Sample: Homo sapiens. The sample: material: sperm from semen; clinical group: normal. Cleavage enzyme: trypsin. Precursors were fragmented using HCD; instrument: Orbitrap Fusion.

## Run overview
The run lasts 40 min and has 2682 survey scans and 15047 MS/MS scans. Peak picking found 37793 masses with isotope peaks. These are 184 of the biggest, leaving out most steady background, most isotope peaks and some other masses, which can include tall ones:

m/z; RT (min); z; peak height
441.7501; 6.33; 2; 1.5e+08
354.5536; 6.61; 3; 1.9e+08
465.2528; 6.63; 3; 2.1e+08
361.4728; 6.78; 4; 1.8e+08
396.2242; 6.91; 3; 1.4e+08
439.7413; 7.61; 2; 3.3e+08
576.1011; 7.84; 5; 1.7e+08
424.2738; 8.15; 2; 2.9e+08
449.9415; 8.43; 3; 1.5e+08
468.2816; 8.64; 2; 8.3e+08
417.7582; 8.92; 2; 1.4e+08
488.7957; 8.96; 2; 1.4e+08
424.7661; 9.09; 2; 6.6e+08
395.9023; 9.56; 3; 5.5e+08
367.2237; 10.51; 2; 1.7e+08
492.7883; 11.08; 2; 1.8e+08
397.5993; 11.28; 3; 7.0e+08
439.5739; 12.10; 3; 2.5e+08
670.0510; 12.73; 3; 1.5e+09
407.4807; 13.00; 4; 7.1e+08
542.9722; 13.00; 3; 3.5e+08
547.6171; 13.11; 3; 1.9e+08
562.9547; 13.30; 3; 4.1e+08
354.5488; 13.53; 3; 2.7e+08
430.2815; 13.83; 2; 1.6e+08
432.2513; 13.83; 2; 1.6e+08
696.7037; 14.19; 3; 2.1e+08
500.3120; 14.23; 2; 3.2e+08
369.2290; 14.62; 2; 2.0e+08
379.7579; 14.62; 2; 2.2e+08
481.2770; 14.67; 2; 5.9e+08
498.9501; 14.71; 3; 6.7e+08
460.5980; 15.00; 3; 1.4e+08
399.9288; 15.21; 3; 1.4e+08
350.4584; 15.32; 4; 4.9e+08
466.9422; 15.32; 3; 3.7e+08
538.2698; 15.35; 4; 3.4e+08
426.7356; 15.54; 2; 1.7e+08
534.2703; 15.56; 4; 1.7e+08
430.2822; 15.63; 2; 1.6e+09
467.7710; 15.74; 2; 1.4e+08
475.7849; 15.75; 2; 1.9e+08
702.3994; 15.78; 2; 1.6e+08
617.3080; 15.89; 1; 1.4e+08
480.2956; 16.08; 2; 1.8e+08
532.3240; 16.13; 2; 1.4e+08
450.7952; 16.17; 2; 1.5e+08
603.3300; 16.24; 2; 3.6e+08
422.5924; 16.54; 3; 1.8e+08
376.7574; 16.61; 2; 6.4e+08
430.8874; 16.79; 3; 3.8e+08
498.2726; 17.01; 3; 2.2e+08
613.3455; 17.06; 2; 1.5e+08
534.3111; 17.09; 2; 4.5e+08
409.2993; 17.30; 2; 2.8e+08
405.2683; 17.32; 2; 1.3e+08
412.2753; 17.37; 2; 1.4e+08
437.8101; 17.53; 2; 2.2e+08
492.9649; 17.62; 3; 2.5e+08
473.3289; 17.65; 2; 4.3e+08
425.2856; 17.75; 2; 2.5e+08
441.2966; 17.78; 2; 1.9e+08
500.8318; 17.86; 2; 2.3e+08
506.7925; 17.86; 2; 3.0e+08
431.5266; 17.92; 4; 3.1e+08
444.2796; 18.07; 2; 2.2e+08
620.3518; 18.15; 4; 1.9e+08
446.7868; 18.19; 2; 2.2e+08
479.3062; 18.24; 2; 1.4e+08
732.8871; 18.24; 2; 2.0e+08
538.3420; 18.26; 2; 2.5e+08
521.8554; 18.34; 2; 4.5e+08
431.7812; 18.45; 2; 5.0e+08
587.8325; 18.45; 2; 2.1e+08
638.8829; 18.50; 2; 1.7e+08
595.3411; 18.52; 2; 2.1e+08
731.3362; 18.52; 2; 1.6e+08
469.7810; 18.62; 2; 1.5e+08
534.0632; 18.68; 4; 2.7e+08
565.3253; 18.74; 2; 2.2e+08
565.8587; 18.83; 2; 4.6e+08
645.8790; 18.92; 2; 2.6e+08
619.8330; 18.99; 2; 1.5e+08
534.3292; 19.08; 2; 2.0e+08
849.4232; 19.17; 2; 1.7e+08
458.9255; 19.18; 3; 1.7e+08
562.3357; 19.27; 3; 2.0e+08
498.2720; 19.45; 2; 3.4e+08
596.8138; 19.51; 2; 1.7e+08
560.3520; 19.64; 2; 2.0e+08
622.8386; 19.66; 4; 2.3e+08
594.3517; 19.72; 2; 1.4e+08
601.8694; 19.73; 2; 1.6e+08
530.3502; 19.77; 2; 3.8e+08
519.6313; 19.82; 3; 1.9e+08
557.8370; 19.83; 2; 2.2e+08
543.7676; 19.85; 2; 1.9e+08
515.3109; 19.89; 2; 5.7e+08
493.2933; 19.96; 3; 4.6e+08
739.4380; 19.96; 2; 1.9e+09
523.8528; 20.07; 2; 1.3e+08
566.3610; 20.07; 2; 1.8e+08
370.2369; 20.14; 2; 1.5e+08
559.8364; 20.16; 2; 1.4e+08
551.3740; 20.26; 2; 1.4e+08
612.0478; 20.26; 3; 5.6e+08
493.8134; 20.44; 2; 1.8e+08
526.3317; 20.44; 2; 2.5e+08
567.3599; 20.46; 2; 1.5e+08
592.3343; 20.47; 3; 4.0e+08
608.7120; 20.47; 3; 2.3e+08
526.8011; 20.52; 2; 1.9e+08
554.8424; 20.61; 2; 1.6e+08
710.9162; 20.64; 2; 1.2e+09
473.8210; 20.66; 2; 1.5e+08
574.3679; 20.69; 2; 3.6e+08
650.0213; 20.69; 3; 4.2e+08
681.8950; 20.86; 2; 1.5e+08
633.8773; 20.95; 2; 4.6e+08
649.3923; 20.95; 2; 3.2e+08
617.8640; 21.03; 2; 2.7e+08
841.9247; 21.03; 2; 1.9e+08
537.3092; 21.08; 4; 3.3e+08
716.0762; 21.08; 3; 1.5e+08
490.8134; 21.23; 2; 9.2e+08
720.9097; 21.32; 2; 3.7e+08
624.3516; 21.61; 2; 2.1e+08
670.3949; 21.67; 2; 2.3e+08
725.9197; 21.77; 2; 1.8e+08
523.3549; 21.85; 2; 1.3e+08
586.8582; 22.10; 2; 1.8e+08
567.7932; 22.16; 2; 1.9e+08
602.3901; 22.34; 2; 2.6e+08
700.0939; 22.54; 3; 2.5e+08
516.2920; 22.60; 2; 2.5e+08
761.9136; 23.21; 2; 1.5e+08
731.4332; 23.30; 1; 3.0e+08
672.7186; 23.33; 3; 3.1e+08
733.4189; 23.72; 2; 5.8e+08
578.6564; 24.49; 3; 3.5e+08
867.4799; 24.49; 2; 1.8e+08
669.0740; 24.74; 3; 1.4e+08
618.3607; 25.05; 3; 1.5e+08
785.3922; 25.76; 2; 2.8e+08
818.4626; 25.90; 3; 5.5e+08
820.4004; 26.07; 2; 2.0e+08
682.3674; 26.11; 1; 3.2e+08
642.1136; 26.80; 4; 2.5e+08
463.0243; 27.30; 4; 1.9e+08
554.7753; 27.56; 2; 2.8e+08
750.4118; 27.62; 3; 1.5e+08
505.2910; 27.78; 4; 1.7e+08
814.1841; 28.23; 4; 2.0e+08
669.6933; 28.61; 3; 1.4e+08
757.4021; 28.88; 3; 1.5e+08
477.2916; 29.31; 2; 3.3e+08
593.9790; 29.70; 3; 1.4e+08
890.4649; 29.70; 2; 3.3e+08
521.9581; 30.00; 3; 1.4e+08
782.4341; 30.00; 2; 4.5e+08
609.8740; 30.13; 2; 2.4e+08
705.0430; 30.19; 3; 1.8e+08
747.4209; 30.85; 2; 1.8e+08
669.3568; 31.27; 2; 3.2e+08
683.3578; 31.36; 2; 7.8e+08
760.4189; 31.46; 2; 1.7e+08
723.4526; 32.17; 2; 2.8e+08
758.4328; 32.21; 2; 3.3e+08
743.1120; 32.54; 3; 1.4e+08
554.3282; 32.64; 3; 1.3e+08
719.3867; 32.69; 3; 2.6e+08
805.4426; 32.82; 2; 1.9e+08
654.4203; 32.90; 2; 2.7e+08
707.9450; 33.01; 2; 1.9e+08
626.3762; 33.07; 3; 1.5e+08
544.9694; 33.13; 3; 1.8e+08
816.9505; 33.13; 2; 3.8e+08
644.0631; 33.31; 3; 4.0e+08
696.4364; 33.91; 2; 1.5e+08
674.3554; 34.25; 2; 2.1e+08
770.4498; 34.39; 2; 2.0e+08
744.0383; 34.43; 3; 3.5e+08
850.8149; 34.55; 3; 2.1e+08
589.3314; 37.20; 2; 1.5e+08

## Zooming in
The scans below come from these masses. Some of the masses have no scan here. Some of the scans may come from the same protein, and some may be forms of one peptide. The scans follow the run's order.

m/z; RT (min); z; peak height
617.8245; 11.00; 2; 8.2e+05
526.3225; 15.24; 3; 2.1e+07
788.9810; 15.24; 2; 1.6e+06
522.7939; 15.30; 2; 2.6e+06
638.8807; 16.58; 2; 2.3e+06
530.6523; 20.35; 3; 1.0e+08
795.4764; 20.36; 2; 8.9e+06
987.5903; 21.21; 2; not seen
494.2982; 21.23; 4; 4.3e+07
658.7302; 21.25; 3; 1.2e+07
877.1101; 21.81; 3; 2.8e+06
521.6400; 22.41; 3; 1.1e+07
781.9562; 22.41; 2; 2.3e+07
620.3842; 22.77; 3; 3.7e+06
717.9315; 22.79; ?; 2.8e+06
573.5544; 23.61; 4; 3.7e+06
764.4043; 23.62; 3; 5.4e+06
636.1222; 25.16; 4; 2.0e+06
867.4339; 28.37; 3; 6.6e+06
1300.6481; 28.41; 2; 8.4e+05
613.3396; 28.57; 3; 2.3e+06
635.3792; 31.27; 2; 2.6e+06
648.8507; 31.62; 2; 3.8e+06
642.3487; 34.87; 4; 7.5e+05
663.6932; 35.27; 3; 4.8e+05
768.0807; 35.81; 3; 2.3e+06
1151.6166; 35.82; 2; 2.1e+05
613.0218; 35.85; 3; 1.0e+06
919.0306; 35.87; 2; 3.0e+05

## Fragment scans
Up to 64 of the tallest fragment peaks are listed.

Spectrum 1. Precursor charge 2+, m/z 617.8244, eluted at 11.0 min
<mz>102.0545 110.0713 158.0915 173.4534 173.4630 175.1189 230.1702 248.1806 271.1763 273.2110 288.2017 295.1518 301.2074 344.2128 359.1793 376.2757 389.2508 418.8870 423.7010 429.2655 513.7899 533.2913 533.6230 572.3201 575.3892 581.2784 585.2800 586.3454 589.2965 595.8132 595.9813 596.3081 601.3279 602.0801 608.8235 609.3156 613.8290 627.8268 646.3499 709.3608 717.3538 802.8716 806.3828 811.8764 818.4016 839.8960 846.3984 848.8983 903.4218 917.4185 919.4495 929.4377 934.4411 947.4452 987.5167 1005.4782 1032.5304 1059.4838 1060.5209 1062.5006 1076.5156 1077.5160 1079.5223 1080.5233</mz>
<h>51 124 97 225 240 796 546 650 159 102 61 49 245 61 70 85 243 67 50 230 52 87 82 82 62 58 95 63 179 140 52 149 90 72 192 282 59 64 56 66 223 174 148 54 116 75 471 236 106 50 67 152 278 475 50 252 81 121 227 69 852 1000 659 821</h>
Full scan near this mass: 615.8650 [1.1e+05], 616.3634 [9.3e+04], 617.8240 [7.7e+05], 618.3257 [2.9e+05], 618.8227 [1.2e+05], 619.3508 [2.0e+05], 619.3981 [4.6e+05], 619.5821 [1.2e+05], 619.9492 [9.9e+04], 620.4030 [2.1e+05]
First choice: (+229.16)-AQC(+57.02)QETIR - firm
Protein: Electron transfer flavoprotein subunit beta (ETFB, P38117) (or a close relative)
Assigned peaks: {"102.05": "immonium E", "158.09": "y1-NH3", "175.12": "y1", "230.17": "cleaved tag", "271.18": "y2-NH3", "273.21": "a1", "288.20": "y2", "301.21": "b1", "389.25": "y3", "429.27": "b2", "589.30": "b3", "608.82": "p-H2O²⁺", "609.32": "p-NH3²⁺", "646.35": "y5", "717.35": "b4", "806.38": "y6", "818.40": "a5", "846.40": "b5", "917.42": "y7-NH3", "919.45": "a6", "929.44": "b6-H2O", "934.44": "y7", "947.45": "b6", "1032.53": "a7", "1060.52": "b7"}

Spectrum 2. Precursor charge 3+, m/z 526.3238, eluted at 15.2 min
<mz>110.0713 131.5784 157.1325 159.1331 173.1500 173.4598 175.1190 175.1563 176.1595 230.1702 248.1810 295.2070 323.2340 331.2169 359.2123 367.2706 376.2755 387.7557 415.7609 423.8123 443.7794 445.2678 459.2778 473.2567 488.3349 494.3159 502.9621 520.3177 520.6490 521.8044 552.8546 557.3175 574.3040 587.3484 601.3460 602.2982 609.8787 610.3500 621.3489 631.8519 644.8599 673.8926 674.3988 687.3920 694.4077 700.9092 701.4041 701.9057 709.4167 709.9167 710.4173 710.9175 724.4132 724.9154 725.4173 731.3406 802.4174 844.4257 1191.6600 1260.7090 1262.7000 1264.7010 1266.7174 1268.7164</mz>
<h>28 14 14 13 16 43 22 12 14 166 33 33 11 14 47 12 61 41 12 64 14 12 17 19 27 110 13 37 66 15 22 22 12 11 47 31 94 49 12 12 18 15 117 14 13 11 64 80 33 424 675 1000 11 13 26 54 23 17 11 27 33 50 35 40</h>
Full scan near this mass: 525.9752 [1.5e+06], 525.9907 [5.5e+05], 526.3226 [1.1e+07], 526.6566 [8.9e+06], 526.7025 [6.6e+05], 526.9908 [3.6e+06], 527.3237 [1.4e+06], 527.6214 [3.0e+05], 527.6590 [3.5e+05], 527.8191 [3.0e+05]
First choice: (+229.16)-ENEELK(+229.16)K(+229.16) - firm
Protein: Speriolin (SPATC1, Q76KD6)
Assigned peaks: {"230.17": "cleaved tag", "331.22": "a1", "359.21": "b1", "367.27": "y2²⁺", "376.28": "y1", "423.81": "y3²⁺", "473.26": "b2", "488.33": "y4²⁺", "520.32": "p-H2O³⁺", "520.65": "p-NH3³⁺", "552.85": "y5²⁺", "574.30": "a3", "601.35": "b6²⁺", "602.30": "b3", "609.88": "y6²⁺", "731.34": "b4", "844.43": "b5"}

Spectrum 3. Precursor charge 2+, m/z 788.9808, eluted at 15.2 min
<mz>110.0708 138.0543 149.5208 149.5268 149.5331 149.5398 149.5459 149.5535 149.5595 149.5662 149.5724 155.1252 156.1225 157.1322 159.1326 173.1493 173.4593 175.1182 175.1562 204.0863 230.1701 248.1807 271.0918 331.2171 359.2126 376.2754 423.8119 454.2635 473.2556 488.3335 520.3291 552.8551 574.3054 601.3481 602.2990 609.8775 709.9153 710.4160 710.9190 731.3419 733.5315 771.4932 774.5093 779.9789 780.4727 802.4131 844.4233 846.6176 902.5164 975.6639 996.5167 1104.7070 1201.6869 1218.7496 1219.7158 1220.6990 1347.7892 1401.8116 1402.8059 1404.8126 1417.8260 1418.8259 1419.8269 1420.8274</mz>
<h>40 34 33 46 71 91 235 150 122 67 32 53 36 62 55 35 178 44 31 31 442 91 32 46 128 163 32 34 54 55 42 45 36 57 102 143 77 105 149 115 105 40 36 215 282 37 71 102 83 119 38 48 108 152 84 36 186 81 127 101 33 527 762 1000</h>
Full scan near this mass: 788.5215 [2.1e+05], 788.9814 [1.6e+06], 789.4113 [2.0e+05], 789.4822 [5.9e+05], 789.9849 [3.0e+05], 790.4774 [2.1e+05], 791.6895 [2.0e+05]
The same neutral mass as scan 2, at another charge and at about the same time. Shared peaks include that scan's b3, b4, b5, b6²⁺, y1, y4²⁺, y5²⁺ and y6²⁺.
First choice: (+229.16)-ENEELK(+229.16)K(+229.16) - firm
Protein: Speriolin (SPATC1, Q76KD6)
Assigned peaks: {"230.17": "cleaved tag", "331.22": "a1", "359.21": "b1", "376.28": "y1", "473.26": "b2", "488.33": "y4²⁺", "552.86": "y5²⁺", "574.31": "a3", "601.35": "b6²⁺", "602.30": "b3", "609.88": "y6²⁺", "731.34": "b4", "733.53": "y2", "779.98": "p-H2O²⁺", "780.47": "p-NH3²⁺", "844.42": "b5", "846.62": "y3", "975.66": "y4", "1104.71": "y5", "1201.69": "b6", "1218.75": "y6"}

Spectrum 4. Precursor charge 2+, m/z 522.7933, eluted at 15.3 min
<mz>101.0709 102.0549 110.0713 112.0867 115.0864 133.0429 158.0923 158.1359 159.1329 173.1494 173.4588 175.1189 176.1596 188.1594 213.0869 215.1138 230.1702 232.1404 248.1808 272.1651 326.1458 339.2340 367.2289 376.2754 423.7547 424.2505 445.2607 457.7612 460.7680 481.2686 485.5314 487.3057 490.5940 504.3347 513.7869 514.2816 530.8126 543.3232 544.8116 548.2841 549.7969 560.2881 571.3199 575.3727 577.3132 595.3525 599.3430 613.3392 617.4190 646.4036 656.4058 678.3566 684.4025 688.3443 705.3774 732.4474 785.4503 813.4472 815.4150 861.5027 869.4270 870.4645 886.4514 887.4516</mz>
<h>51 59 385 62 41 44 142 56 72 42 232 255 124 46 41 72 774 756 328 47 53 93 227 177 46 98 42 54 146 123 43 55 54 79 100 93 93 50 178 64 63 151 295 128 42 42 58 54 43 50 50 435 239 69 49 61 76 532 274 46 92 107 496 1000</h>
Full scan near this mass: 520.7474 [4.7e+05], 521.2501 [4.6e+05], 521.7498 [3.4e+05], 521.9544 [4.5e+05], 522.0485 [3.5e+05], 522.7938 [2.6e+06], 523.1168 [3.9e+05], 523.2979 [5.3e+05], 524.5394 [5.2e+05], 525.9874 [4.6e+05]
First choice: (+229.16)-HGFLEGR - firm
Protein: DNA dC->dU-editing enzyme APOBEC-3G (APOBEC3G, Q9HC16)
Assigned peaks: {"102.05": "immonium E", "110.07": "immonium H", "112.09": "immonium R-NH3", "158.09": "y1-NH3", "175.12": "y1", "215.11": "y2-NH3", "230.17": "cleaved tag", "232.14": "y2", "339.23": "a1", "367.23": "b1", "424.25": "b2", "513.79": "p-H2O²⁺", "514.28": "p-NH3²⁺", "543.32": "a3", "571.32": "b3", "656.41": "a4", "678.36": "y6", "684.40": "b4", "785.45": "a5", "813.45": "b5", "870.46": "b6"}

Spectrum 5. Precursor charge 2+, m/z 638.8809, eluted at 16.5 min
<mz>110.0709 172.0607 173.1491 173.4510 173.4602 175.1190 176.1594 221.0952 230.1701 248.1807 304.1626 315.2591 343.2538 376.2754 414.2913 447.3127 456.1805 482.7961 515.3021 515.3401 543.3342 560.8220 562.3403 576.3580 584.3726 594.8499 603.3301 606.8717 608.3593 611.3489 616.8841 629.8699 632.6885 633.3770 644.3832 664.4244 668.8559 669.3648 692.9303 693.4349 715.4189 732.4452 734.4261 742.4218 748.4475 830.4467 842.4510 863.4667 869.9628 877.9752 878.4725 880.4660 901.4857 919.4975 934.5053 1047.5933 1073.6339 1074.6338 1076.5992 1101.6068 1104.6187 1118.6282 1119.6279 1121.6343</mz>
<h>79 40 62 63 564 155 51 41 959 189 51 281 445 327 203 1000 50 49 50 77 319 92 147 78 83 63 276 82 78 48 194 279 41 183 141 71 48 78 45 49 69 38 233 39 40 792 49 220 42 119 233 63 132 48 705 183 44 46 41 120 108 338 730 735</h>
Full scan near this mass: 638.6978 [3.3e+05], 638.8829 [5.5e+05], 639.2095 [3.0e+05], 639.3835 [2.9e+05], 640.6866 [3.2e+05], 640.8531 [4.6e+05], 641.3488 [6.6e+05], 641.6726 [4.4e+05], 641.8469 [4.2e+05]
First choice: (+229.16)-IAETADAK(+229.16) - firm
Protein: Tektin-3 (TEKT3, Q9BXF9)
Assigned peaks: {"230.17": "cleaved tag", "315.26": "a1", "343.25": "b1", "376.28": "y1", "414.29": "b2", "447.31": "y2", "515.34": "a3", "543.33": "b3", "562.34": "y3", "629.87": "p-H2O²⁺", "633.38": "y4", "644.38": "b4", "715.42": "b5", "734.43": "y5", "830.45": "b6", "863.47": "y6", "901.49": "b7", "934.51": "y7"}

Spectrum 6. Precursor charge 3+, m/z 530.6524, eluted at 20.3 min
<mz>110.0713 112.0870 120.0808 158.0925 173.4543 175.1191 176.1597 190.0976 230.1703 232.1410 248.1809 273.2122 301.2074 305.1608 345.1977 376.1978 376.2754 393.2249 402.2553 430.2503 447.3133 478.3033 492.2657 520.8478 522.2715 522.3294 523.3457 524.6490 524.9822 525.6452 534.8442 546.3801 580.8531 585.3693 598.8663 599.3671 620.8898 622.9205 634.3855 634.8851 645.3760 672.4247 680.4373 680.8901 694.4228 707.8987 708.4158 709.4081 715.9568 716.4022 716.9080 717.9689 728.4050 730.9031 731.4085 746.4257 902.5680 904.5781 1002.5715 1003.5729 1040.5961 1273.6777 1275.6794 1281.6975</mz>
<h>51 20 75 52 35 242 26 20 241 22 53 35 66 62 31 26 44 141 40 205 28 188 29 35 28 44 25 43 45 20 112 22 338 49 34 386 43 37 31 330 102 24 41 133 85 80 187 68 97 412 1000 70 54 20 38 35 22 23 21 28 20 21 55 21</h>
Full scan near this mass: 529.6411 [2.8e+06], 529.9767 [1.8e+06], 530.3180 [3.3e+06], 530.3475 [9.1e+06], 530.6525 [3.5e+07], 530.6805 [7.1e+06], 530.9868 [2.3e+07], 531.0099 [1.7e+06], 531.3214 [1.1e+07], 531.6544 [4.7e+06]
First choice: (+229.16)-AEPAK(+229.16)IEAFR - firm
Protein: Phosphoglycerate kinase 1 (PGK1, P00558)
Assigned peaks: {"112.09": "immonium R-NH3", "120.08": "immonium F", "158.09": "y1-NH3", "175.12": "y1", "230.17": "cleaved tag", "273.21": "a1", "301.21": "b1", "305.16": "y2-NH3", "376.20": "y3-NH3", "393.22": "y3", "402.26": "a2", "430.25": "b2", "478.30": "b5²⁺", "522.27": "y4", "524.65": "p-H2O³⁺", "524.98": "p-NH3³⁺", "534.84": "b6²⁺", "580.85": "y8²⁺", "599.37": "b7²⁺", "634.89": "b8²⁺", "645.38": "y9²⁺", "708.42": "b9²⁺"}

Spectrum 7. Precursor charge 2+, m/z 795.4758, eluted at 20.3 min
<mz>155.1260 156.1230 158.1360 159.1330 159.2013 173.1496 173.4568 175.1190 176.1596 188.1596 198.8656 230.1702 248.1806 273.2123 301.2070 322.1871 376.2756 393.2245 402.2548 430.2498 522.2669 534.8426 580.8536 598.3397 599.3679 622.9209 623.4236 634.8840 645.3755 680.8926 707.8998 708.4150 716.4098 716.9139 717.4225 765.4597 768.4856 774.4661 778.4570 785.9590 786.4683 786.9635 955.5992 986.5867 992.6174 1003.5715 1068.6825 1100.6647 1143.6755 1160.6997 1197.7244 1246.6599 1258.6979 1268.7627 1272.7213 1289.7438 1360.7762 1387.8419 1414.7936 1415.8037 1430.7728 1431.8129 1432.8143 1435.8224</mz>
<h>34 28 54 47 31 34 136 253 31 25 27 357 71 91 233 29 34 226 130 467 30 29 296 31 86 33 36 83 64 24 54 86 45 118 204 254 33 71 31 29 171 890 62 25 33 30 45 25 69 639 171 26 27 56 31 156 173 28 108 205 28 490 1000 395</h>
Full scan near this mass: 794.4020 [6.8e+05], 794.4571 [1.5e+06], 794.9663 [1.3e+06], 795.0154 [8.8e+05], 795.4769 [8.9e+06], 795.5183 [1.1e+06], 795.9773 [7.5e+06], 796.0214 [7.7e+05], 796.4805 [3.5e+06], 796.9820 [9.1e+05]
Same neutral mass as scan 6, in a different charge state and at about the same time. The peaks in common include scan 6's b7²⁺, b8²⁺, b9²⁺, y1, y3, y4, y8²⁺ and y9²⁺.
First choice: (+229.16)-AEPAK(+229.16)IEAFR - firm
Protein: Phosphoglycerate kinase 1 (PGK1, P00558)
Assigned peaks: {"175.12": "y1", "230.17": "cleaved tag", "273.21": "a1", "301.21": "b1", "322.19": "y2", "393.22": "y3", "402.25": "a2", "430.25": "b2", "522.27": "y4", "534.84": "b6²⁺", "580.85": "y8²⁺", "598.34": "b4", "599.37": "b7²⁺", "634.88": "b8²⁺", "645.38": "y9²⁺", "708.42": "b9²⁺", "768.49": "internal PAK(+229.16)IE", "786.47": "p-H2O²⁺", "786.96": "p-NH3²⁺", "955.60": "b5", "992.62": "y6", "1068.68": "b6", "1143.68": "y8-NH3", "1160.70": "y8", "1197.72": "b7", "1268.76": "b8", "1272.72": "y9-NH3", "1289.74": "y9"}

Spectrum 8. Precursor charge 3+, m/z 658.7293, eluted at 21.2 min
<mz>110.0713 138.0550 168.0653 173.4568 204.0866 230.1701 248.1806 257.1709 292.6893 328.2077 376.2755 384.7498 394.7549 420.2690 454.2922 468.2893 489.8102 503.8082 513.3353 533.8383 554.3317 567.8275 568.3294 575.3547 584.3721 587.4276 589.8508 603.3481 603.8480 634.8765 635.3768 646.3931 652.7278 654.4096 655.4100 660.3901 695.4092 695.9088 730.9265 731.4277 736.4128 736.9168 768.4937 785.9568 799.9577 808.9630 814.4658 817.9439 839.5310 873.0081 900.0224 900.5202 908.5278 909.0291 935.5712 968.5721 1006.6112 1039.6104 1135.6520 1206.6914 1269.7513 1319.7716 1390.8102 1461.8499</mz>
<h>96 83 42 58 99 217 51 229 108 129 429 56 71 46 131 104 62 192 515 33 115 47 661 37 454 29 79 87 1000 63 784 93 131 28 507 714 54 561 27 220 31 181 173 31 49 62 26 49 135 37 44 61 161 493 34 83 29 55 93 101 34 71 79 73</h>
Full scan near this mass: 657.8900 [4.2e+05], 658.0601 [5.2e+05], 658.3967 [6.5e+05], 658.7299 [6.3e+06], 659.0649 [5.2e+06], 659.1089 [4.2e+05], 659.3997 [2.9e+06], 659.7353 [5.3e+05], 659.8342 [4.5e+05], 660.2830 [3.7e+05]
First choice: (+229.16)-K(+229.16)SNFAEALAAHK(+229.16) - firm
Protein: Protein disulfide-isomerase (P4HB, P07237)
Assigned peaks: {"110.07": "immonium H", "230.17": "cleaved tag", "257.17": "y2²⁺", "292.69": "y3²⁺", "328.21": "y4²⁺", "376.28": "y1", "384.75": "y5²⁺", "394.75": "b3²⁺", "420.27": "y6²⁺", "468.29": "b4²⁺", "503.81": "b5²⁺", "513.34": "y2", "568.33": "b6²⁺", "584.37": "y3", "587.43": "b1", "603.85": "b7²⁺", "652.73": "p-H2O³⁺", "655.41": "y4", "660.39": "b8²⁺", "695.91": "b9²⁺", "731.43": "b10²⁺", "768.49": "y5", "799.96": "b11²⁺", "839.53": "y6", "935.57": "b4", "968.57": "y7", "1006.61": "b5", "1039.61": "y8", "1135.65": "b6", "1206.69": "b7", "1319.77": "b8", "1390.81": "b9", "1461.85": "b10"}

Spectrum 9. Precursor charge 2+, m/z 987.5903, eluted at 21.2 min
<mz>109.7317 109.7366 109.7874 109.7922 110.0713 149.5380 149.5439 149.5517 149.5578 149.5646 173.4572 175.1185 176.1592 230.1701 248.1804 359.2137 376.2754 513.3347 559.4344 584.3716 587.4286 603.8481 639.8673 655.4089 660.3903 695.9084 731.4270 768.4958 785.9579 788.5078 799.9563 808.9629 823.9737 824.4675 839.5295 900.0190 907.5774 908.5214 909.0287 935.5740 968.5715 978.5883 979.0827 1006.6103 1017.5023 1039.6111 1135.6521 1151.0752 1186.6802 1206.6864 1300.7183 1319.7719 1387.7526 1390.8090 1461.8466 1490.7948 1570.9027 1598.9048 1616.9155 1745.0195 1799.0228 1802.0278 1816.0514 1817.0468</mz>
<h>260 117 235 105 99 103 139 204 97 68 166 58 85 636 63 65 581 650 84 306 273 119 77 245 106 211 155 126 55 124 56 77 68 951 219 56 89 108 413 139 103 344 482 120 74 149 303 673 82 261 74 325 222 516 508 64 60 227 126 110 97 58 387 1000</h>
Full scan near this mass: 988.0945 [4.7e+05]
The same neutral mass as scan 8, in a different charge state and at about the same time. The peaks in common include scan 8's y1, y2, y3, y4, y5, y6, y7 and y8.
First choice: (+229.16)-K(+229.16)SNFAEALAAHK(+229.16) - firm
Protein: Protein disulfide-isomerase (P4HB, P07237)
Assigned peaks: {"110.07": "immonium H", "230.17": "cleaved tag", "376.28": "y1", "513.33": "y2", "559.43": "a1", "584.37": "y3", "587.43": "b1", "603.85": "b7²⁺", "655.41": "y4", "660.39": "b8²⁺", "695.91": "b9²⁺", "731.43": "b10²⁺", "768.50": "y5", "788.51": "b3", "799.96": "b11²⁺", "839.53": "y6", "907.58": "a4", "935.57": "b4", "968.57": "y7", "978.59": "p-H2O²⁺", "979.08": "p-NH3²⁺", "1006.61": "b5", "1039.61": "y8", "1135.65": "b6", "1186.68": "y9", "1206.69": "b7", "1300.72": "y10", "1319.77": "b8", "1387.75": "y11", "1390.81": "b9", "1461.85": "b10", "1570.90": "a11", "1598.90": "b11"}

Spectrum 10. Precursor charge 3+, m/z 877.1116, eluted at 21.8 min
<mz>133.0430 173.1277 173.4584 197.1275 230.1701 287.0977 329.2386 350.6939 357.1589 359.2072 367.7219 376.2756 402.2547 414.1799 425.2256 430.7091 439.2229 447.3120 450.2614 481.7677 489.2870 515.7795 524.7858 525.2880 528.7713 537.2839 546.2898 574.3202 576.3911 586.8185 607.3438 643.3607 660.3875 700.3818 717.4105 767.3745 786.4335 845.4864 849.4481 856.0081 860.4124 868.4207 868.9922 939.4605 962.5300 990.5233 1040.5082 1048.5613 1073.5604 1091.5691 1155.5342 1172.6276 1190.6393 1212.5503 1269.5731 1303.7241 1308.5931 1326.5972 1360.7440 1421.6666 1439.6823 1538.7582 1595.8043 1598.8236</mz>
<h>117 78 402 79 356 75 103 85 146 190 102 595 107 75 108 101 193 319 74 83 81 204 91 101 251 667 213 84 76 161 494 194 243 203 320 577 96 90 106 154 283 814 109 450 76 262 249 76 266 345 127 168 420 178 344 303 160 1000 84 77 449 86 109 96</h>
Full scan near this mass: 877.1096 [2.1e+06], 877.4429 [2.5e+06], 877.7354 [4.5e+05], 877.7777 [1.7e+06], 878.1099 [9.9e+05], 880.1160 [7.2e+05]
First choice: (+229.16)-ATSR(+0.98)GC(+57.02)ITIIGGGDTATC(+57.02)C(+57.02)AK(+229.16) - tentative
Protein: Phosphoglycerate kinase 1 (PGK1, P00558), if the peptide is right
Assigned peaks: {"133.04": "immonium C(cam)", "230.17": "cleaved tag", "287.10": "internal GGGD", "376.28": "y1", "402.25": "b2", "447.31": "y2", "489.29": "b3", "586.82": "b9-H2O²⁺", "607.34": "y3", "643.36": "b10-H2O²⁺", "700.38": "b12-H2O²⁺", "767.37": "y4", "868.42": "y5", "939.46": "y6", "1040.51": "y7", "1155.53": "y8", "1172.63": "b9-H2O", "1190.64": "b9", "1212.55": "y9", "1269.57": "y10", "1303.72": "b10", "1308.59": "y11-H2O", "1326.60": "y11", "1360.74": "b11", "1421.67": "y12-H2O", "1439.68": "y12"}

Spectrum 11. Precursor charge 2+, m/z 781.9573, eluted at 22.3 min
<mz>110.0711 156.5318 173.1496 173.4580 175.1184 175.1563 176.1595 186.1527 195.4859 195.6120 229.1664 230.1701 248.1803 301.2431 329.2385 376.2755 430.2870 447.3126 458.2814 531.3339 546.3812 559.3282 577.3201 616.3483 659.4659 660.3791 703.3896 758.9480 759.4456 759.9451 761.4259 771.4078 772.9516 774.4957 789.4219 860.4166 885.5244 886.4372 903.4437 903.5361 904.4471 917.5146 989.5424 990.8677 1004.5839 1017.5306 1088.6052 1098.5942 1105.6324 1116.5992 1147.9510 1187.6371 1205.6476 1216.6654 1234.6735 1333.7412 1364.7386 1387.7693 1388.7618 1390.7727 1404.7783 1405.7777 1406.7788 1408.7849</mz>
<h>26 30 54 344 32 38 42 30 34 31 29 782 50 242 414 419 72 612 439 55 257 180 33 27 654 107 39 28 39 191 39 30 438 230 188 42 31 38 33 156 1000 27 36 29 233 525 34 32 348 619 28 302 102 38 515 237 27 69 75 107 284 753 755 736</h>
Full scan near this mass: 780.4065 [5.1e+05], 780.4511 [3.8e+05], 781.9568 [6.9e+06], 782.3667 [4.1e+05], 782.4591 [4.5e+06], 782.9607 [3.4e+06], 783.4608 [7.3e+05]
First choice: (+229.16)-VETTEDLVAK(+229.16) - firm
Protein: Electron transfer flavoprotein subunit beta (ETFB, P38117)
Assigned peaks: {"230.17": "cleaved tag", "301.24": "a1", "329.24": "b1", "376.28": "y1", "430.29": "a2", "447.31": "y2", "458.28": "b2", "531.33": "a3", "546.38": "y3", "559.33": "b3", "659.47": "y4", "660.38": "b4", "761.43": "a5", "771.41": "b5-H2O", "772.95": "p-H2O²⁺", "774.50": "y5", "789.42": "b5", "885.52": "y6-H2O", "886.44": "b6-H2O", "903.54": "y6", "904.45": "b6", "989.54": "a7", "1004.58": "y7", "1017.53": "b7", "1088.61": "y8-NH3", "1098.59": "b8-H2O", "1105.63": "y8", "1116.60": "b8", "1187.64": "b9", "1216.67": "y9-H2O", "1234.67": "y9"}

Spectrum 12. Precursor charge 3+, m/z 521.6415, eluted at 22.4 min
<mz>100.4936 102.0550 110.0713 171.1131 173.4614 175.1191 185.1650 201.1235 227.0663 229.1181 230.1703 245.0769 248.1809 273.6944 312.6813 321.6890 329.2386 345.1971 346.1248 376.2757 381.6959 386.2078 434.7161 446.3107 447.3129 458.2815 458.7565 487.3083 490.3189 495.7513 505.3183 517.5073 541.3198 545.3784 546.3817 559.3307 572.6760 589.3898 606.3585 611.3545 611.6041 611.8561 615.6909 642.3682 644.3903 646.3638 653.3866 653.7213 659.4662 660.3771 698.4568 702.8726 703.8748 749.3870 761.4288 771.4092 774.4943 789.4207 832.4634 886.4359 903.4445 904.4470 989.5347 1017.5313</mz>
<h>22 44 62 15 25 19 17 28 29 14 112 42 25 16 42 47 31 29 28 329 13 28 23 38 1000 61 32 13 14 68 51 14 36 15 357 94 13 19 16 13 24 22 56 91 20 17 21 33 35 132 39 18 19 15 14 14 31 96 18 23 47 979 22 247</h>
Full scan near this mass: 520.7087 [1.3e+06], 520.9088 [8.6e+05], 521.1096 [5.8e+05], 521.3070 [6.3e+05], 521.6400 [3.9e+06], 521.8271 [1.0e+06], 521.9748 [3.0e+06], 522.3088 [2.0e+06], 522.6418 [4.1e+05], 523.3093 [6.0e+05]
Same neutral mass as scan 11, in a different charge state and at about the same time. The peaks in common include scan 11's b5, b6, b7, y1, y2, y3, y4 and y5.
First choice: (+229.16)-VETTEDLVAK(+229.16) - firm
Protein: Electron transfer flavoprotein subunit beta (ETFB, P38117)
Assigned peaks: {"102.06": "immonium E", "171.11": "internal VA", "201.12": "internal DL-CO", "227.07": "internal ED-H2O", "229.12": "internal DL", "230.17": "cleaved tag", "245.08": "internal ED", "273.69": "y3²⁺", "329.24": "b1", "346.12": "internal TED", "376.28": "y1", "447.31": "y2", "458.28": "b2", "541.32": "b3-H2O", "546.38": "y3", "559.33": "b3", "642.37": "b4-H2O", "659.47": "y4", "660.38": "b4", "761.43": "a5", "771.41": "b5-H2O", "774.49": "y5", "789.42": "b5", "886.44": "b6-H2O", "904.45": "b6", "989.53": "a7", "1017.53": "b7"}

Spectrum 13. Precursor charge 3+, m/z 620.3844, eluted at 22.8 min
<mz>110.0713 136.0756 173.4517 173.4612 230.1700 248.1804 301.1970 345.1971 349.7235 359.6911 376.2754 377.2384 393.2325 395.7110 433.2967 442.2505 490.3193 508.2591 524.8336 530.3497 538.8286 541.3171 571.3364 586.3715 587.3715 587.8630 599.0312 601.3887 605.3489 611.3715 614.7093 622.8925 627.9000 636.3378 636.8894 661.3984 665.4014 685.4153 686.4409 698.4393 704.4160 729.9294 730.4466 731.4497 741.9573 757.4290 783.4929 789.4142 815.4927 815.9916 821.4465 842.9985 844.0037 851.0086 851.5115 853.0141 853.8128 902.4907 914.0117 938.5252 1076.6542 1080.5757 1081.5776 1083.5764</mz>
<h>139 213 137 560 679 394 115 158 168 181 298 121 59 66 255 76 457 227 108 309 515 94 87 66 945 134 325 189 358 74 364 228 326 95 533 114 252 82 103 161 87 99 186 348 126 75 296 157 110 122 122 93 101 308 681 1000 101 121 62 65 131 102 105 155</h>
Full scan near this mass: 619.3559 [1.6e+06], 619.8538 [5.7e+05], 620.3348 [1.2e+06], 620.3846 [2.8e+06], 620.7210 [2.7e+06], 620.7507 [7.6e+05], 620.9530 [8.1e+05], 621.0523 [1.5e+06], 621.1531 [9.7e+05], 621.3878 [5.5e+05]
First choice: (+229.16)-FLN(+0.98)K(+229.16)NPVGPGK(+229.16) - firm
Protein: Radial spoke head 1 homolog (RSPH1, Q8WYR4)
Assigned peaks: {"230.17": "cleaved tag", "376.28": "y1", "377.24": "b1", "433.30": "y2", "490.32": "b2", "530.35": "y3", "538.83": "b5²⁺", "586.37": "internal LN(+0.98)K(+229.16)", "587.37": "y4", "605.35": "b3", "614.71": "p-NH3³⁺", "627.90": "y8²⁺", "636.89": "b7²⁺", "665.40": "b8²⁺", "685.42": "y9²⁺", "686.44": "y5", "741.96": "y10²⁺", "783.49": "y6", "1076.65": "b5"}

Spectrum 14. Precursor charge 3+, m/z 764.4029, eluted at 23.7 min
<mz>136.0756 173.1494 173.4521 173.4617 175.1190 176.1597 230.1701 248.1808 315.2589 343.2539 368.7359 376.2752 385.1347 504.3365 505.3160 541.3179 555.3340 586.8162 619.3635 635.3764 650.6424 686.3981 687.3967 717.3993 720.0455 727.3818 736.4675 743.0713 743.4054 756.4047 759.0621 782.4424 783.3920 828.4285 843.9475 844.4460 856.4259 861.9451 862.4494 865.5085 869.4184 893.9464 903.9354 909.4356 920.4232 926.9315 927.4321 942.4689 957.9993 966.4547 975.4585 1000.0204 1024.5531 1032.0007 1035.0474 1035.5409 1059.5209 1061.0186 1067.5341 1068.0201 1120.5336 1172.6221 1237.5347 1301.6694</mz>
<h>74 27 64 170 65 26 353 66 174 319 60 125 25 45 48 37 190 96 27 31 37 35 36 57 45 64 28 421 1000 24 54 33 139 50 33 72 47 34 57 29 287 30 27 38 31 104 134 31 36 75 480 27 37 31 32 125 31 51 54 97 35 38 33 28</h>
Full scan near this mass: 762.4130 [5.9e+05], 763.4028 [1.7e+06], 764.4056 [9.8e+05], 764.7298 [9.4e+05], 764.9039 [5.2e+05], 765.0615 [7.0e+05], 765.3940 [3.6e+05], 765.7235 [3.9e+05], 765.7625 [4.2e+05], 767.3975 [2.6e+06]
First choice: (+229.16)-LPNGDTYEGSYEFGK(+229.16)R - good
Protein: Radial spoke head 1 homolog (RSPH1, Q8WYR4)
Assigned peaks: {"136.08": "immonium Y", "175.12": "y1", "230.17": "cleaved tag", "315.26": "a1", "343.25": "b1", "368.74": "y4²⁺", "586.82": "y8²⁺", "736.47": "y4", "783.39": "y11²⁺", "865.51": "y5", "869.42": "y13²⁺", "966.45": "y15-NH3²⁺", "1172.62": "y8", "1301.67": "y9"}

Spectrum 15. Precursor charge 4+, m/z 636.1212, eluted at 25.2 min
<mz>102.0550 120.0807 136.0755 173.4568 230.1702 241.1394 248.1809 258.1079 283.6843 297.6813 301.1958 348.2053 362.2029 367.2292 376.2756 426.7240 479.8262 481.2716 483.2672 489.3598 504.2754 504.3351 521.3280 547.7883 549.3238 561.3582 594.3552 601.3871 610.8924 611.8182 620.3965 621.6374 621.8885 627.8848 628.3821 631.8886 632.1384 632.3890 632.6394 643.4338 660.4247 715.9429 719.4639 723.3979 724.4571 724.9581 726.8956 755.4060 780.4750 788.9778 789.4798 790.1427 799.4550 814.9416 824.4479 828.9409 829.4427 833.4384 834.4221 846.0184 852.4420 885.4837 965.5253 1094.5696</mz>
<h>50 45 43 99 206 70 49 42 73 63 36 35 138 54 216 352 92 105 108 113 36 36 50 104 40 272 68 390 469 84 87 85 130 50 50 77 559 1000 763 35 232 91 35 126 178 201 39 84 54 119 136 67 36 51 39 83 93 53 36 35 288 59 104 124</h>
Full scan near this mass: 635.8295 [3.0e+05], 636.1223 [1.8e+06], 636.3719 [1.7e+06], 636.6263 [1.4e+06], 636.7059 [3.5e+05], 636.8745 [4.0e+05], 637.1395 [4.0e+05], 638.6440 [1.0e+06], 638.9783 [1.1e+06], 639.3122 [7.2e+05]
First choice: (+229.16)-HNLEELEQVVYK(+229.16)PQK(+229.16) - firm
Protein: Antiviral innate immune response receptor RIG-I (RIGI, O95786)
Assigned peaks: {"102.06": "immonium E", "136.08": "immonium Y", "230.17": "cleaved tag", "241.14": "b2²⁺", "258.11": "internal EQ", "297.68": "b3²⁺", "301.20": "y3²⁺", "362.20": "b4²⁺", "367.23": "b1", "376.28": "y1", "426.72": "b5²⁺", "479.83": "y4²⁺", "481.27": "b2", "483.27": "b6²⁺", "504.34": "y2", "521.33": "internal YK(+229.16)", "547.79": "b7²⁺", "561.36": "y5²⁺", "594.36": "b3", "601.39": "y3", "610.89": "y6²⁺", "611.82": "b8²⁺", "620.40": "internal VYK(+229.16)", "660.42": "y7²⁺", "715.94": "y8-NH3²⁺", "719.46": "internal VVYK(+229.16)", "723.40": "b4", "724.46": "y8²⁺", "724.96": "y8²⁺ 13C", "788.98": "y9²⁺", "789.48": "y9²⁺ 13C", "824.45": "a5", "852.44": "b5", "965.53": "b6", "1094.57": "b7"}

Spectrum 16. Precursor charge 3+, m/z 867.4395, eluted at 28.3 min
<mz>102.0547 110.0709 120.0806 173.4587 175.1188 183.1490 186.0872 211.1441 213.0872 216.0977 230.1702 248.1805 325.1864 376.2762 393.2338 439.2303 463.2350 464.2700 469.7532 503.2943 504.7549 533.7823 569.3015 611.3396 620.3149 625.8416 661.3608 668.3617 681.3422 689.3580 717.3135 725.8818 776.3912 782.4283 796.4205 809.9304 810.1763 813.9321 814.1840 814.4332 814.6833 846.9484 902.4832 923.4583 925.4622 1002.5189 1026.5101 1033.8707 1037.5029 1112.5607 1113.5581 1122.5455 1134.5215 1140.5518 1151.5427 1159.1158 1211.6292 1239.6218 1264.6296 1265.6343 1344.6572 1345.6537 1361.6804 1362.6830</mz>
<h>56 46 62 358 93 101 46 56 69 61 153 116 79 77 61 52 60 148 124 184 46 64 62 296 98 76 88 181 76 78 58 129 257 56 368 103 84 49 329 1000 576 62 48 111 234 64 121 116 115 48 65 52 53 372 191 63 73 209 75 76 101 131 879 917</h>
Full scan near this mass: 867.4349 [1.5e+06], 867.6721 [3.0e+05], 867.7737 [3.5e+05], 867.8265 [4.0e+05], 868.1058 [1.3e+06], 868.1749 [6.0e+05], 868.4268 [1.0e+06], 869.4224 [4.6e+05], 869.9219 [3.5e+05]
First choice: (+229.16)-YAFGQETNVPLNNFSADQVTR - firm
Protein: NADH dehydrogenase [ubiquinone] 1 alpha subcomplex subunit 2 (NDUFA2, O43678)
Assigned peaks: {"102.05": "immonium E", "120.08": "immonium F", "175.12": "y1", "183.15": "internal PL-CO", "186.09": "internal GQ", "211.14": "internal PL", "216.10": "internal TN", "230.17": "cleaved tag", "325.19": "internal PLN", "393.23": "b1", "439.23": "internal PLNN", "464.27": "b2", "503.29": "y4", "611.34": "b3", "668.36": "b4", "681.34": "y12²⁺", "689.36": "y6", "776.39": "y7", "796.42": "b5", "923.46": "y8", "925.46": "b6", "1026.51": "b7", "1037.50": "y9", "1112.56": "a8", "1113.56": "a8 13C", "1122.55": "b8-H2O", "1134.52": "y10-NH3", "1140.55": "b8", "1151.54": "y10", "1211.63": "a9", "1239.62": "b9", "1264.63": "y11", "1265.63": "y11 13C", "1344.66": "y12-NH3", "1345.65": "y12-NH3 13C", "1361.68": "y12", "1362.68": "y12 13C"}

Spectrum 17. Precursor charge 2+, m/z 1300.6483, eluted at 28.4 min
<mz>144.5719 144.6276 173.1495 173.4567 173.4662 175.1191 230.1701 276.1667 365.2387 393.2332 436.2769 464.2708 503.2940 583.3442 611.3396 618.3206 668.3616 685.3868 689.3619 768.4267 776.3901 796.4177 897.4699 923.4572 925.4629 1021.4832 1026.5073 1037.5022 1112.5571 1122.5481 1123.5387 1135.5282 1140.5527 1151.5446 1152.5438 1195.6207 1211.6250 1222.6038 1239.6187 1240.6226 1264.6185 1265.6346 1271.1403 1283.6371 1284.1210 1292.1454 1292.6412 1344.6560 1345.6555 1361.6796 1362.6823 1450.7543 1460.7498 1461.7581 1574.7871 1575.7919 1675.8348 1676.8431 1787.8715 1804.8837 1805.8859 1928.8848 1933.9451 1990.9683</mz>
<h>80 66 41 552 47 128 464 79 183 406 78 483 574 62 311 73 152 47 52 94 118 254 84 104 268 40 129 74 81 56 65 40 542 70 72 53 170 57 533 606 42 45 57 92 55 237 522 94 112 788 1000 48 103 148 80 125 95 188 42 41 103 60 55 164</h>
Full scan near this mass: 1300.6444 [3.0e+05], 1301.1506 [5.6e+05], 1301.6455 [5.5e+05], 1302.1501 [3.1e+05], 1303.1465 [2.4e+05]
Same neutral mass as scan 16, at another charge and at about the same time. Shared peaks include scan 16's y4, y6, y7, y8, y9, y10, y11 and y12.
First choice: (+229.16)-YAFGQETNVPLNNFSADQVTR - firm
Protein: NADH dehydrogenase [ubiquinone] 1 alpha subcomplex subunit 2 (NDUFA2, O43678)
Assigned peaks: {"175.12": "y1", "230.17": "cleaved tag", "276.17": "y2", "365.24": "a1", "393.23": "b1", "436.28": "a2", "464.27": "b2", "503.29": "y4", "583.34": "a3", "611.34": "b3", "618.32": "y5", "668.36": "b4", "689.36": "y6", "768.43": "a5", "776.39": "y7", "796.42": "b5", "897.47": "a6", "923.46": "y8", "925.46": "b6", "1026.51": "b7", "1037.50": "y9", "1112.56": "a8", "1122.55": "b8-H2O", "1140.55": "b8", "1151.54": "y10", "1152.54": "y10 13C", "1211.63": "a9", "1222.60": "b9-NH3", "1239.62": "b9", "1240.62": "b9 13C", "1264.62": "y11", "1292.15": "p-NH3²⁺", "1292.64": "p-NH3²⁺ 13C", "1344.66": "y12-NH3", "1345.66": "y12-NH3 13C", "1361.68": "y12", "1362.68": "y12 13C", "1460.75": "y13", "1461.76": "y13 13C", "1574.79": "y14", "1575.79": "y14 13C", "1675.83": "y15", "1676.84": "y15 13C", "1787.87": "y16-NH3", "1804.88": "y16"}

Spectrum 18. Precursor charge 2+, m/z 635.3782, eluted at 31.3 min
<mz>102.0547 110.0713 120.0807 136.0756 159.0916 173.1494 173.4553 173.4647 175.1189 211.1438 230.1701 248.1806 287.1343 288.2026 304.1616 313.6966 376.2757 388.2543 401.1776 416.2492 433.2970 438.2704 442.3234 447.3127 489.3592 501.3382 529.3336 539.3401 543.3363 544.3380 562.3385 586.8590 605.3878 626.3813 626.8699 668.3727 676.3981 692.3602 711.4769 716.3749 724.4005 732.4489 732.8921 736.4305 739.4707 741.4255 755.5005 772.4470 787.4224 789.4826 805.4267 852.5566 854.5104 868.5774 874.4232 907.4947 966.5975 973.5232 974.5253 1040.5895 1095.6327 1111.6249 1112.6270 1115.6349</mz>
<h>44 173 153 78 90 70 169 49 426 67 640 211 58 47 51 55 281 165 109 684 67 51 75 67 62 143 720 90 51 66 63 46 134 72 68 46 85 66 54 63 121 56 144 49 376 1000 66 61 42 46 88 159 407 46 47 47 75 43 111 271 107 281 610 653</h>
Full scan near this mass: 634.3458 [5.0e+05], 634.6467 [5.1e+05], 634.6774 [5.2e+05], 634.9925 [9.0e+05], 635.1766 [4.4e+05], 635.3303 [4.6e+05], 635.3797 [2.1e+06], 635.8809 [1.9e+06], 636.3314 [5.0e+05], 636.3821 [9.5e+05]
First choice: (+229.16)-WIPLINER - firm
Protein: Mitochondrial Rho GTPase 1 (RHOT1, Q8IXI2)
Assigned peaks: {"102.05": "immonium E", "159.09": "immonium W", "175.12": "y1", "211.14": "internal IP", "230.17": "cleaved tag", "287.13": "y2-NH3", "304.16": "y2", "388.25": "a1", "401.18": "y3-NH3", "416.25": "b1", "438.27": "internal PLIN", "501.34": "a2", "529.33": "b2", "626.38": "b3", "626.87": "p-NH3²⁺", "711.48": "a4", "724.40": "y6-NH3", "739.47": "b4", "741.43": "y6", "852.56": "b5", "854.51": "y7", "966.60": "b6", "1095.63": "b7"}

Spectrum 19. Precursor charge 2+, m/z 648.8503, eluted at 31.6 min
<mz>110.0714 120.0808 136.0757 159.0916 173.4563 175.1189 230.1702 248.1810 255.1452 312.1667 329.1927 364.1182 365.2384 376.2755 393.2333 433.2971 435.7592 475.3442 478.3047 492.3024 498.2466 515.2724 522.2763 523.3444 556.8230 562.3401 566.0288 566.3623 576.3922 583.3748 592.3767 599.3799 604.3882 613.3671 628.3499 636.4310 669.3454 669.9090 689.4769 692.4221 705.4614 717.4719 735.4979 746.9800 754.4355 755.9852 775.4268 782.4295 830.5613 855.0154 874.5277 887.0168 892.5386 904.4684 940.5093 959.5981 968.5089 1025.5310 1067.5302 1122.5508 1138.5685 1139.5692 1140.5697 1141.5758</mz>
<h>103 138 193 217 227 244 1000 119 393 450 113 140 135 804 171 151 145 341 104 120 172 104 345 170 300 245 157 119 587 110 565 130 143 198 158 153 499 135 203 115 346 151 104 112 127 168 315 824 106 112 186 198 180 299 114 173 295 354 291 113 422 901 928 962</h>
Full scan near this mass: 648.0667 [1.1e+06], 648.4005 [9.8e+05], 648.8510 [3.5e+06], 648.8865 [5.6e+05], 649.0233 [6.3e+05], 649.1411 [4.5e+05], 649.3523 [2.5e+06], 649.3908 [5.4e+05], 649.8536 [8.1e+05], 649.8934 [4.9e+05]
First choice: (+229.16)-YEFLWGPR - firm
Protein: Melanoma-associated antigen 4 (MAGEA4, P43358) (or a close relative)
Assigned peaks: {"120.08": "immonium F", "136.08": "immonium Y", "159.09": "immonium W", "175.12": "y1", "230.17": "cleaved tag", "255.15": "y2-NH3", "312.17": "y3-NH3", "329.19": "y3", "365.24": "a1", "393.23": "b1", "498.25": "y4-NH3", "515.27": "y4", "522.28": "b2", "669.35": "b3", "754.44": "a4", "775.43": "y6", "782.43": "b4", "904.47": "y7", "940.51": "a5", "968.51": "b5", "1025.53": "b6"}

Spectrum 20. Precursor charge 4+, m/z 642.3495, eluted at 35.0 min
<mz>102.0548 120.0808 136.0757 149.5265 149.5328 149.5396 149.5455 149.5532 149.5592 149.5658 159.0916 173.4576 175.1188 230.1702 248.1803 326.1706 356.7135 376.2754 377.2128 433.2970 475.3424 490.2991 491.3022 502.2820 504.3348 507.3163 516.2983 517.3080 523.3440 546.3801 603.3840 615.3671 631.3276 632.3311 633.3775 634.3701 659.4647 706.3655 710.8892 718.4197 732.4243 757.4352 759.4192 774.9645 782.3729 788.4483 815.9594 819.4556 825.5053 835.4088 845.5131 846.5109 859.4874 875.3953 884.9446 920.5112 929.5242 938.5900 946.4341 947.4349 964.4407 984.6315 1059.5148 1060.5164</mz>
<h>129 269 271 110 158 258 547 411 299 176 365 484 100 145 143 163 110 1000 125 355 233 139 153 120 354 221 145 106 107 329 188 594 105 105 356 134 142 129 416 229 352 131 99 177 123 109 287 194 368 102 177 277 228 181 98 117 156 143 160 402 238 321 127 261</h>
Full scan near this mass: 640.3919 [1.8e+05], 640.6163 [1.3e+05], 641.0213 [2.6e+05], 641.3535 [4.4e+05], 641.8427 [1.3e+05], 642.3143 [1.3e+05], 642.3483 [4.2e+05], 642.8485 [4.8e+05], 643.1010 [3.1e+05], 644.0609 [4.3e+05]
First choice: (+229.16)-QGSLPLLGQC(+57.02)LTSYWEQK(+229.16) - good
Protein: L-fucose kinase (FCSK, Q8N0W3)
Assigned peaks: {"102.05": "immonium E", "136.08": "immonium Y", "159.09": "immonium W", "230.17": "cleaved tag", "376.28": "y1", "502.28": "b3", "504.33": "y2", "615.37": "b4", "633.38": "y3", "819.46": "y4", "825.51": "b6", "938.59": "b7"}

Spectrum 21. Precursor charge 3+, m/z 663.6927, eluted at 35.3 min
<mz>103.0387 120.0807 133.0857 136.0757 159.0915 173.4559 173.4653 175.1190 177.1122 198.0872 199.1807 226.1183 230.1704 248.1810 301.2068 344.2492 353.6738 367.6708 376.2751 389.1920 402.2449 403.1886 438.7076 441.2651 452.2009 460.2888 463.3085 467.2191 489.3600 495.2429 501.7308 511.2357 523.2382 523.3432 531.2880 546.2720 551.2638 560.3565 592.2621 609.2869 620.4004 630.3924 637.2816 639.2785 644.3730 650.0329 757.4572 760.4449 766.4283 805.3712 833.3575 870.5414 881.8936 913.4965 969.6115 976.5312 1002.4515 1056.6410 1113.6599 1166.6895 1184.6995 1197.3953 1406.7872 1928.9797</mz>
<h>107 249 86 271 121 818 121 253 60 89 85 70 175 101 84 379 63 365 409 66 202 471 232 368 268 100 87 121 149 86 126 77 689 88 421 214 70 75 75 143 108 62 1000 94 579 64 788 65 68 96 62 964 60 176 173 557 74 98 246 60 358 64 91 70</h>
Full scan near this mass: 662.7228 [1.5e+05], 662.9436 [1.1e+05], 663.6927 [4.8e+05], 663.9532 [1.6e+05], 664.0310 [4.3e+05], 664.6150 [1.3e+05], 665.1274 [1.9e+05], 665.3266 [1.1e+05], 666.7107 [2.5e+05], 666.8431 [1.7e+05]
First choice: (+229.16)-AC(+47.98)ANPAAGSVILLENLR - good
Protein: Phosphoglycerate kinase 1 (PGK1, P00558)
Assigned peaks: {"175.12": "y1", "230.17": "cleaved tag", "301.21": "b1", "402.24": "y3", "452.20": "b2", "495.24": "a3", "523.24": "b3", "531.29": "y4", "609.29": "a4", "637.28": "b4", "644.37": "y5", "757.46": "y6", "805.37": "b6", "870.54": "y7", "969.61": "y8", "1002.45": "b9-H2O", "1056.64": "y9", "1113.66": "y10", "1166.69": "y11-H2O", "1184.70": "y11"}

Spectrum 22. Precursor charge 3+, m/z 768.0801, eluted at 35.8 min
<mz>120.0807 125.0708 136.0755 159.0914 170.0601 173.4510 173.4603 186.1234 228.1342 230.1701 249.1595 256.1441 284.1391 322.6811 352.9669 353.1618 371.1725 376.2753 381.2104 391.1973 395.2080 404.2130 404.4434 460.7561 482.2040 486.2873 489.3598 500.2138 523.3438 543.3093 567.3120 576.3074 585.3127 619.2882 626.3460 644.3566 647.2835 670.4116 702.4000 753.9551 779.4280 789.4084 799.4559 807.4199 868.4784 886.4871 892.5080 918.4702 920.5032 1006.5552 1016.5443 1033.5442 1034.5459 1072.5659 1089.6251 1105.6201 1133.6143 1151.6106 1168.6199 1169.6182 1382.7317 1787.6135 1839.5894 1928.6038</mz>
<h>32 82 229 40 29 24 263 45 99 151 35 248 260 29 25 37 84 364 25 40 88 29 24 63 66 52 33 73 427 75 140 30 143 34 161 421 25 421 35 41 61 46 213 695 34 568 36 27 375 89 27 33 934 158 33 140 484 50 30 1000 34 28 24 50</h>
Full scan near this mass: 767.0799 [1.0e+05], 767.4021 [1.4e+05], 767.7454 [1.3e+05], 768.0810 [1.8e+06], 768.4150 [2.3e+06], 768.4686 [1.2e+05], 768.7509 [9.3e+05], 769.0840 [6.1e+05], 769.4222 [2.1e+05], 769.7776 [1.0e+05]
First choice: (+229.16)-QGAGTYLNVPWSEFFK(+229.16) - firm
Protein: L-fucose kinase (FCSK, Q8N0W3)
Assigned peaks: {"120.08": "immonium F", "136.08": "immonium Y", "159.09": "immonium W", "228.13": "internal LN", "230.17": "cleaved tag", "256.14": "internal PW-CO", "284.14": "internal PW", "353.16": "internal PWS-H2O", "371.17": "internal PWS", "376.28": "y1", "391.20": "internal YLN", "486.29": "b3", "500.21": "internal PWSE", "523.34": "y2", "543.31": "b4", "576.31": "y7-H2O²⁺", "585.31": "y7²⁺", "626.35": "b5-H2O", "644.36": "b5", "647.28": "internal PWSEF", "670.41": "y3", "779.43": "a6", "789.41": "b6-H2O", "799.46": "y4", "807.42": "b6", "868.48": "y5-H2O", "886.49": "y5", "892.51": "a7", "920.50": "b7", "1006.56": "a8", "1016.54": "b8-H2O", "1034.55": "b8", "1072.57": "y6", "1105.62": "a9", "1133.61": "b9", "1151.61": "y7-H2O", "1169.62": "y7", "1382.73": "y9"}

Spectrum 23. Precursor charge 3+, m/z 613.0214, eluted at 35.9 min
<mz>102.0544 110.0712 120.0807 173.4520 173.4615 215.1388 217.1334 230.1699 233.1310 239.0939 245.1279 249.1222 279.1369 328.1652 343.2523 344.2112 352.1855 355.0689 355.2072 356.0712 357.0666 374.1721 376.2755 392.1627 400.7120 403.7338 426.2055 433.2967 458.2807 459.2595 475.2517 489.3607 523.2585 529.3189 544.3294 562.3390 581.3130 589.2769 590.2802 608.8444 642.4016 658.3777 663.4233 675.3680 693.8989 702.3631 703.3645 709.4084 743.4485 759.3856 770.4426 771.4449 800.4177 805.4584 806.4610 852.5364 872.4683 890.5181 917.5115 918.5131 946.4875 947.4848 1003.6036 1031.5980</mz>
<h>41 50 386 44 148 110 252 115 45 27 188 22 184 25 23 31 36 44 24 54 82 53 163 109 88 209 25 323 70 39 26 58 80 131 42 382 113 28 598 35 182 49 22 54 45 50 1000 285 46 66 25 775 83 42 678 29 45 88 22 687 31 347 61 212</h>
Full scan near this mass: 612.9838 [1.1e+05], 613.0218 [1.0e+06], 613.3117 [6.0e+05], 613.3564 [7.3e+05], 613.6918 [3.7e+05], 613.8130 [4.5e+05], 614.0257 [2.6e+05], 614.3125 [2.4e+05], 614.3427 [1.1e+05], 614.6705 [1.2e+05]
First choice: (+229.16)-IDALEFLPFEGK(+229.16) - firm
Protein: tRNA (guanine(10)-N(2))-methyltransferase TRMT11 (TRMT11, Q7Z4G4)
Assigned peaks: {"102.05": "immonium E", "120.08": "immonium F", "217.13": "internal PF-CO", "230.17": "cleaved tag", "245.13": "internal PF", "343.25": "b1", "355.21": "y4²⁺", "374.17": "internal PFE", "376.28": "y1", "403.73": "y5²⁺", "433.30": "y2", "458.28": "b2", "529.32": "b3", "544.33": "y3-H2O", "562.34": "y3", "642.40": "b4", "709.41": "y4", "743.45": "a5", "771.44": "b5", "806.46": "y5", "890.52": "a6", "918.51": "b6", "1003.60": "a7", "1031.60": "b7"}
Likely also present: (+229.16)-NMDLPFM(+15.99)L/2 at m/z 613.31, with y2 279.14, y3 426.21, b2 475.25, y4 523.26, b3 590.28, b4 703.36, b5 800.42, b6 947.48

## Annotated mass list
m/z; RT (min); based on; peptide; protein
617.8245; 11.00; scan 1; (+229.16)-AQC(+57.02)QETIR; ETFB (or a close relative)
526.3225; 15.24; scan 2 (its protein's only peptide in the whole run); (+229.16)-ENEELK(+229.16)K(+229.16); SPATC1 (rests on one peptide)
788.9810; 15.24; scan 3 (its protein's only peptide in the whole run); (+229.16)-ENEELK(+229.16)K(+229.16); SPATC1 (rests on one peptide)
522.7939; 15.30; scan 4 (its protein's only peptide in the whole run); (+229.16)-HGFLEGR; APOBEC3G (rests on one peptide)
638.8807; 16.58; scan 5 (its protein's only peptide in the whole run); (+229.16)-IAETADAK(+229.16); TEKT3 (rests on one peptide)
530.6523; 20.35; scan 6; (+229.16)-AEPAK(+229.16)IEAFR; PGK1
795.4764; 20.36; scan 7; (+229.16)-AEPAK(+229.16)IEAFR; PGK1
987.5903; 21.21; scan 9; (+229.16)-K(+229.16)SNFAEALAAHK(+229.16); P4HB
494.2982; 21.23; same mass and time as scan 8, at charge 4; (+229.16)-K(+229.16)SNFAEALAAHK(+229.16); P4HB
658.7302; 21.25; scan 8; (+229.16)-K(+229.16)SNFAEALAAHK(+229.16); P4HB
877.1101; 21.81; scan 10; (+229.16)-ATSR(+0.98)GC(+57.02)ITIIGGGDTATC(+57.02)C(+57.02)AK(+229.16) (uncertain); PGK1, if the peptide is right
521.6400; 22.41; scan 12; (+229.16)-VETTEDLVAK(+229.16); ETFB
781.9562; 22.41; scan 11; (+229.16)-VETTEDLVAK(+229.16); ETFB
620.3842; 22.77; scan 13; (+229.16)-FLN(+0.98)K(+229.16)NPVGPGK(+229.16); RSPH1
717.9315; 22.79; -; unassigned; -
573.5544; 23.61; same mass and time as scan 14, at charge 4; (+229.16)-LPNGDTYEGSYEFGK(+229.16)R; RSPH1
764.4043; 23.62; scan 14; (+229.16)-LPNGDTYEGSYEFGK(+229.16)R; RSPH1
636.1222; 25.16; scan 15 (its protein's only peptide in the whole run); (+229.16)-HNLEELEQVVYK(+229.16)PQK(+229.16); RIGI (rests on one peptide)
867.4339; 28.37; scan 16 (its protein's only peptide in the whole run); (+229.16)-YAFGQETNVPLNNFSADQVTR; NDUFA2 (rests on one peptide)
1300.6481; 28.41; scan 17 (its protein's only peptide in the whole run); (+229.16)-YAFGQETNVPLNNFSADQVTR; NDUFA2 (rests on one peptide)
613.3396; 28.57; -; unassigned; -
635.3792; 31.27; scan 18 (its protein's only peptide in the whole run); (+229.16)-WIPLINER; RHOT1 (rests on one peptide)
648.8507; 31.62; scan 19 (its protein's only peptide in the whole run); (+229.16)-YEFLWGPR; MAGEA4 (or a close relative) (rests on one peptide)
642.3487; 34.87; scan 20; (+229.16)-QGSLPLLGQC(+57.02)LTSYWEQK(+229.16); FCSK
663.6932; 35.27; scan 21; (+229.16)-AC(+47.98)ANPAAGSVILLENLR; PGK1
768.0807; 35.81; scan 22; (+229.16)-QGAGTYLNVPWSEFFK(+229.16); FCSK
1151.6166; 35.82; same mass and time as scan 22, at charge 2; (+229.16)-QGAGTYLNVPWSEFFK(+229.16); FCSK
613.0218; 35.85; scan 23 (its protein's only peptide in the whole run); (+229.16)-IDALEFLPFEGK(+229.16); TRMT11 (rests on one peptide)
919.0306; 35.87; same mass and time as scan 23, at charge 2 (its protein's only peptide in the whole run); (+229.16)-IDALEFLPFEGK(+229.16); TRMT11 (rests on one peptide)

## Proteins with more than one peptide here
- Scans 1, 11 and 12: 2 peptides of Electron transfer flavoprotein subunit beta (ETFB, P38117). These scans cover residues 69-76 and 239-248 of its 255 residues. 1 of the peptides could also come from a close relative.
- Scans 6, 7 and 21: 2 peptides of Phosphoglycerate kinase 1 (PGK1, P00558). These scans cover residues 107-123 and 142-151 of its 417 residues. Scan 10 may belong here too.
- Scans 13 and 14: 2 peptides of Radial spoke head 1 homolog (RSPH1, Q8WYR4). These scans cover residues 38-53 and 163-173 of its 309 residues.
- Scans 20 and 22: 2 peptides of L-fucose kinase (FCSK, Q8N0W3). These scans cover residues 449-464 and 976-993 of its 1084 residues.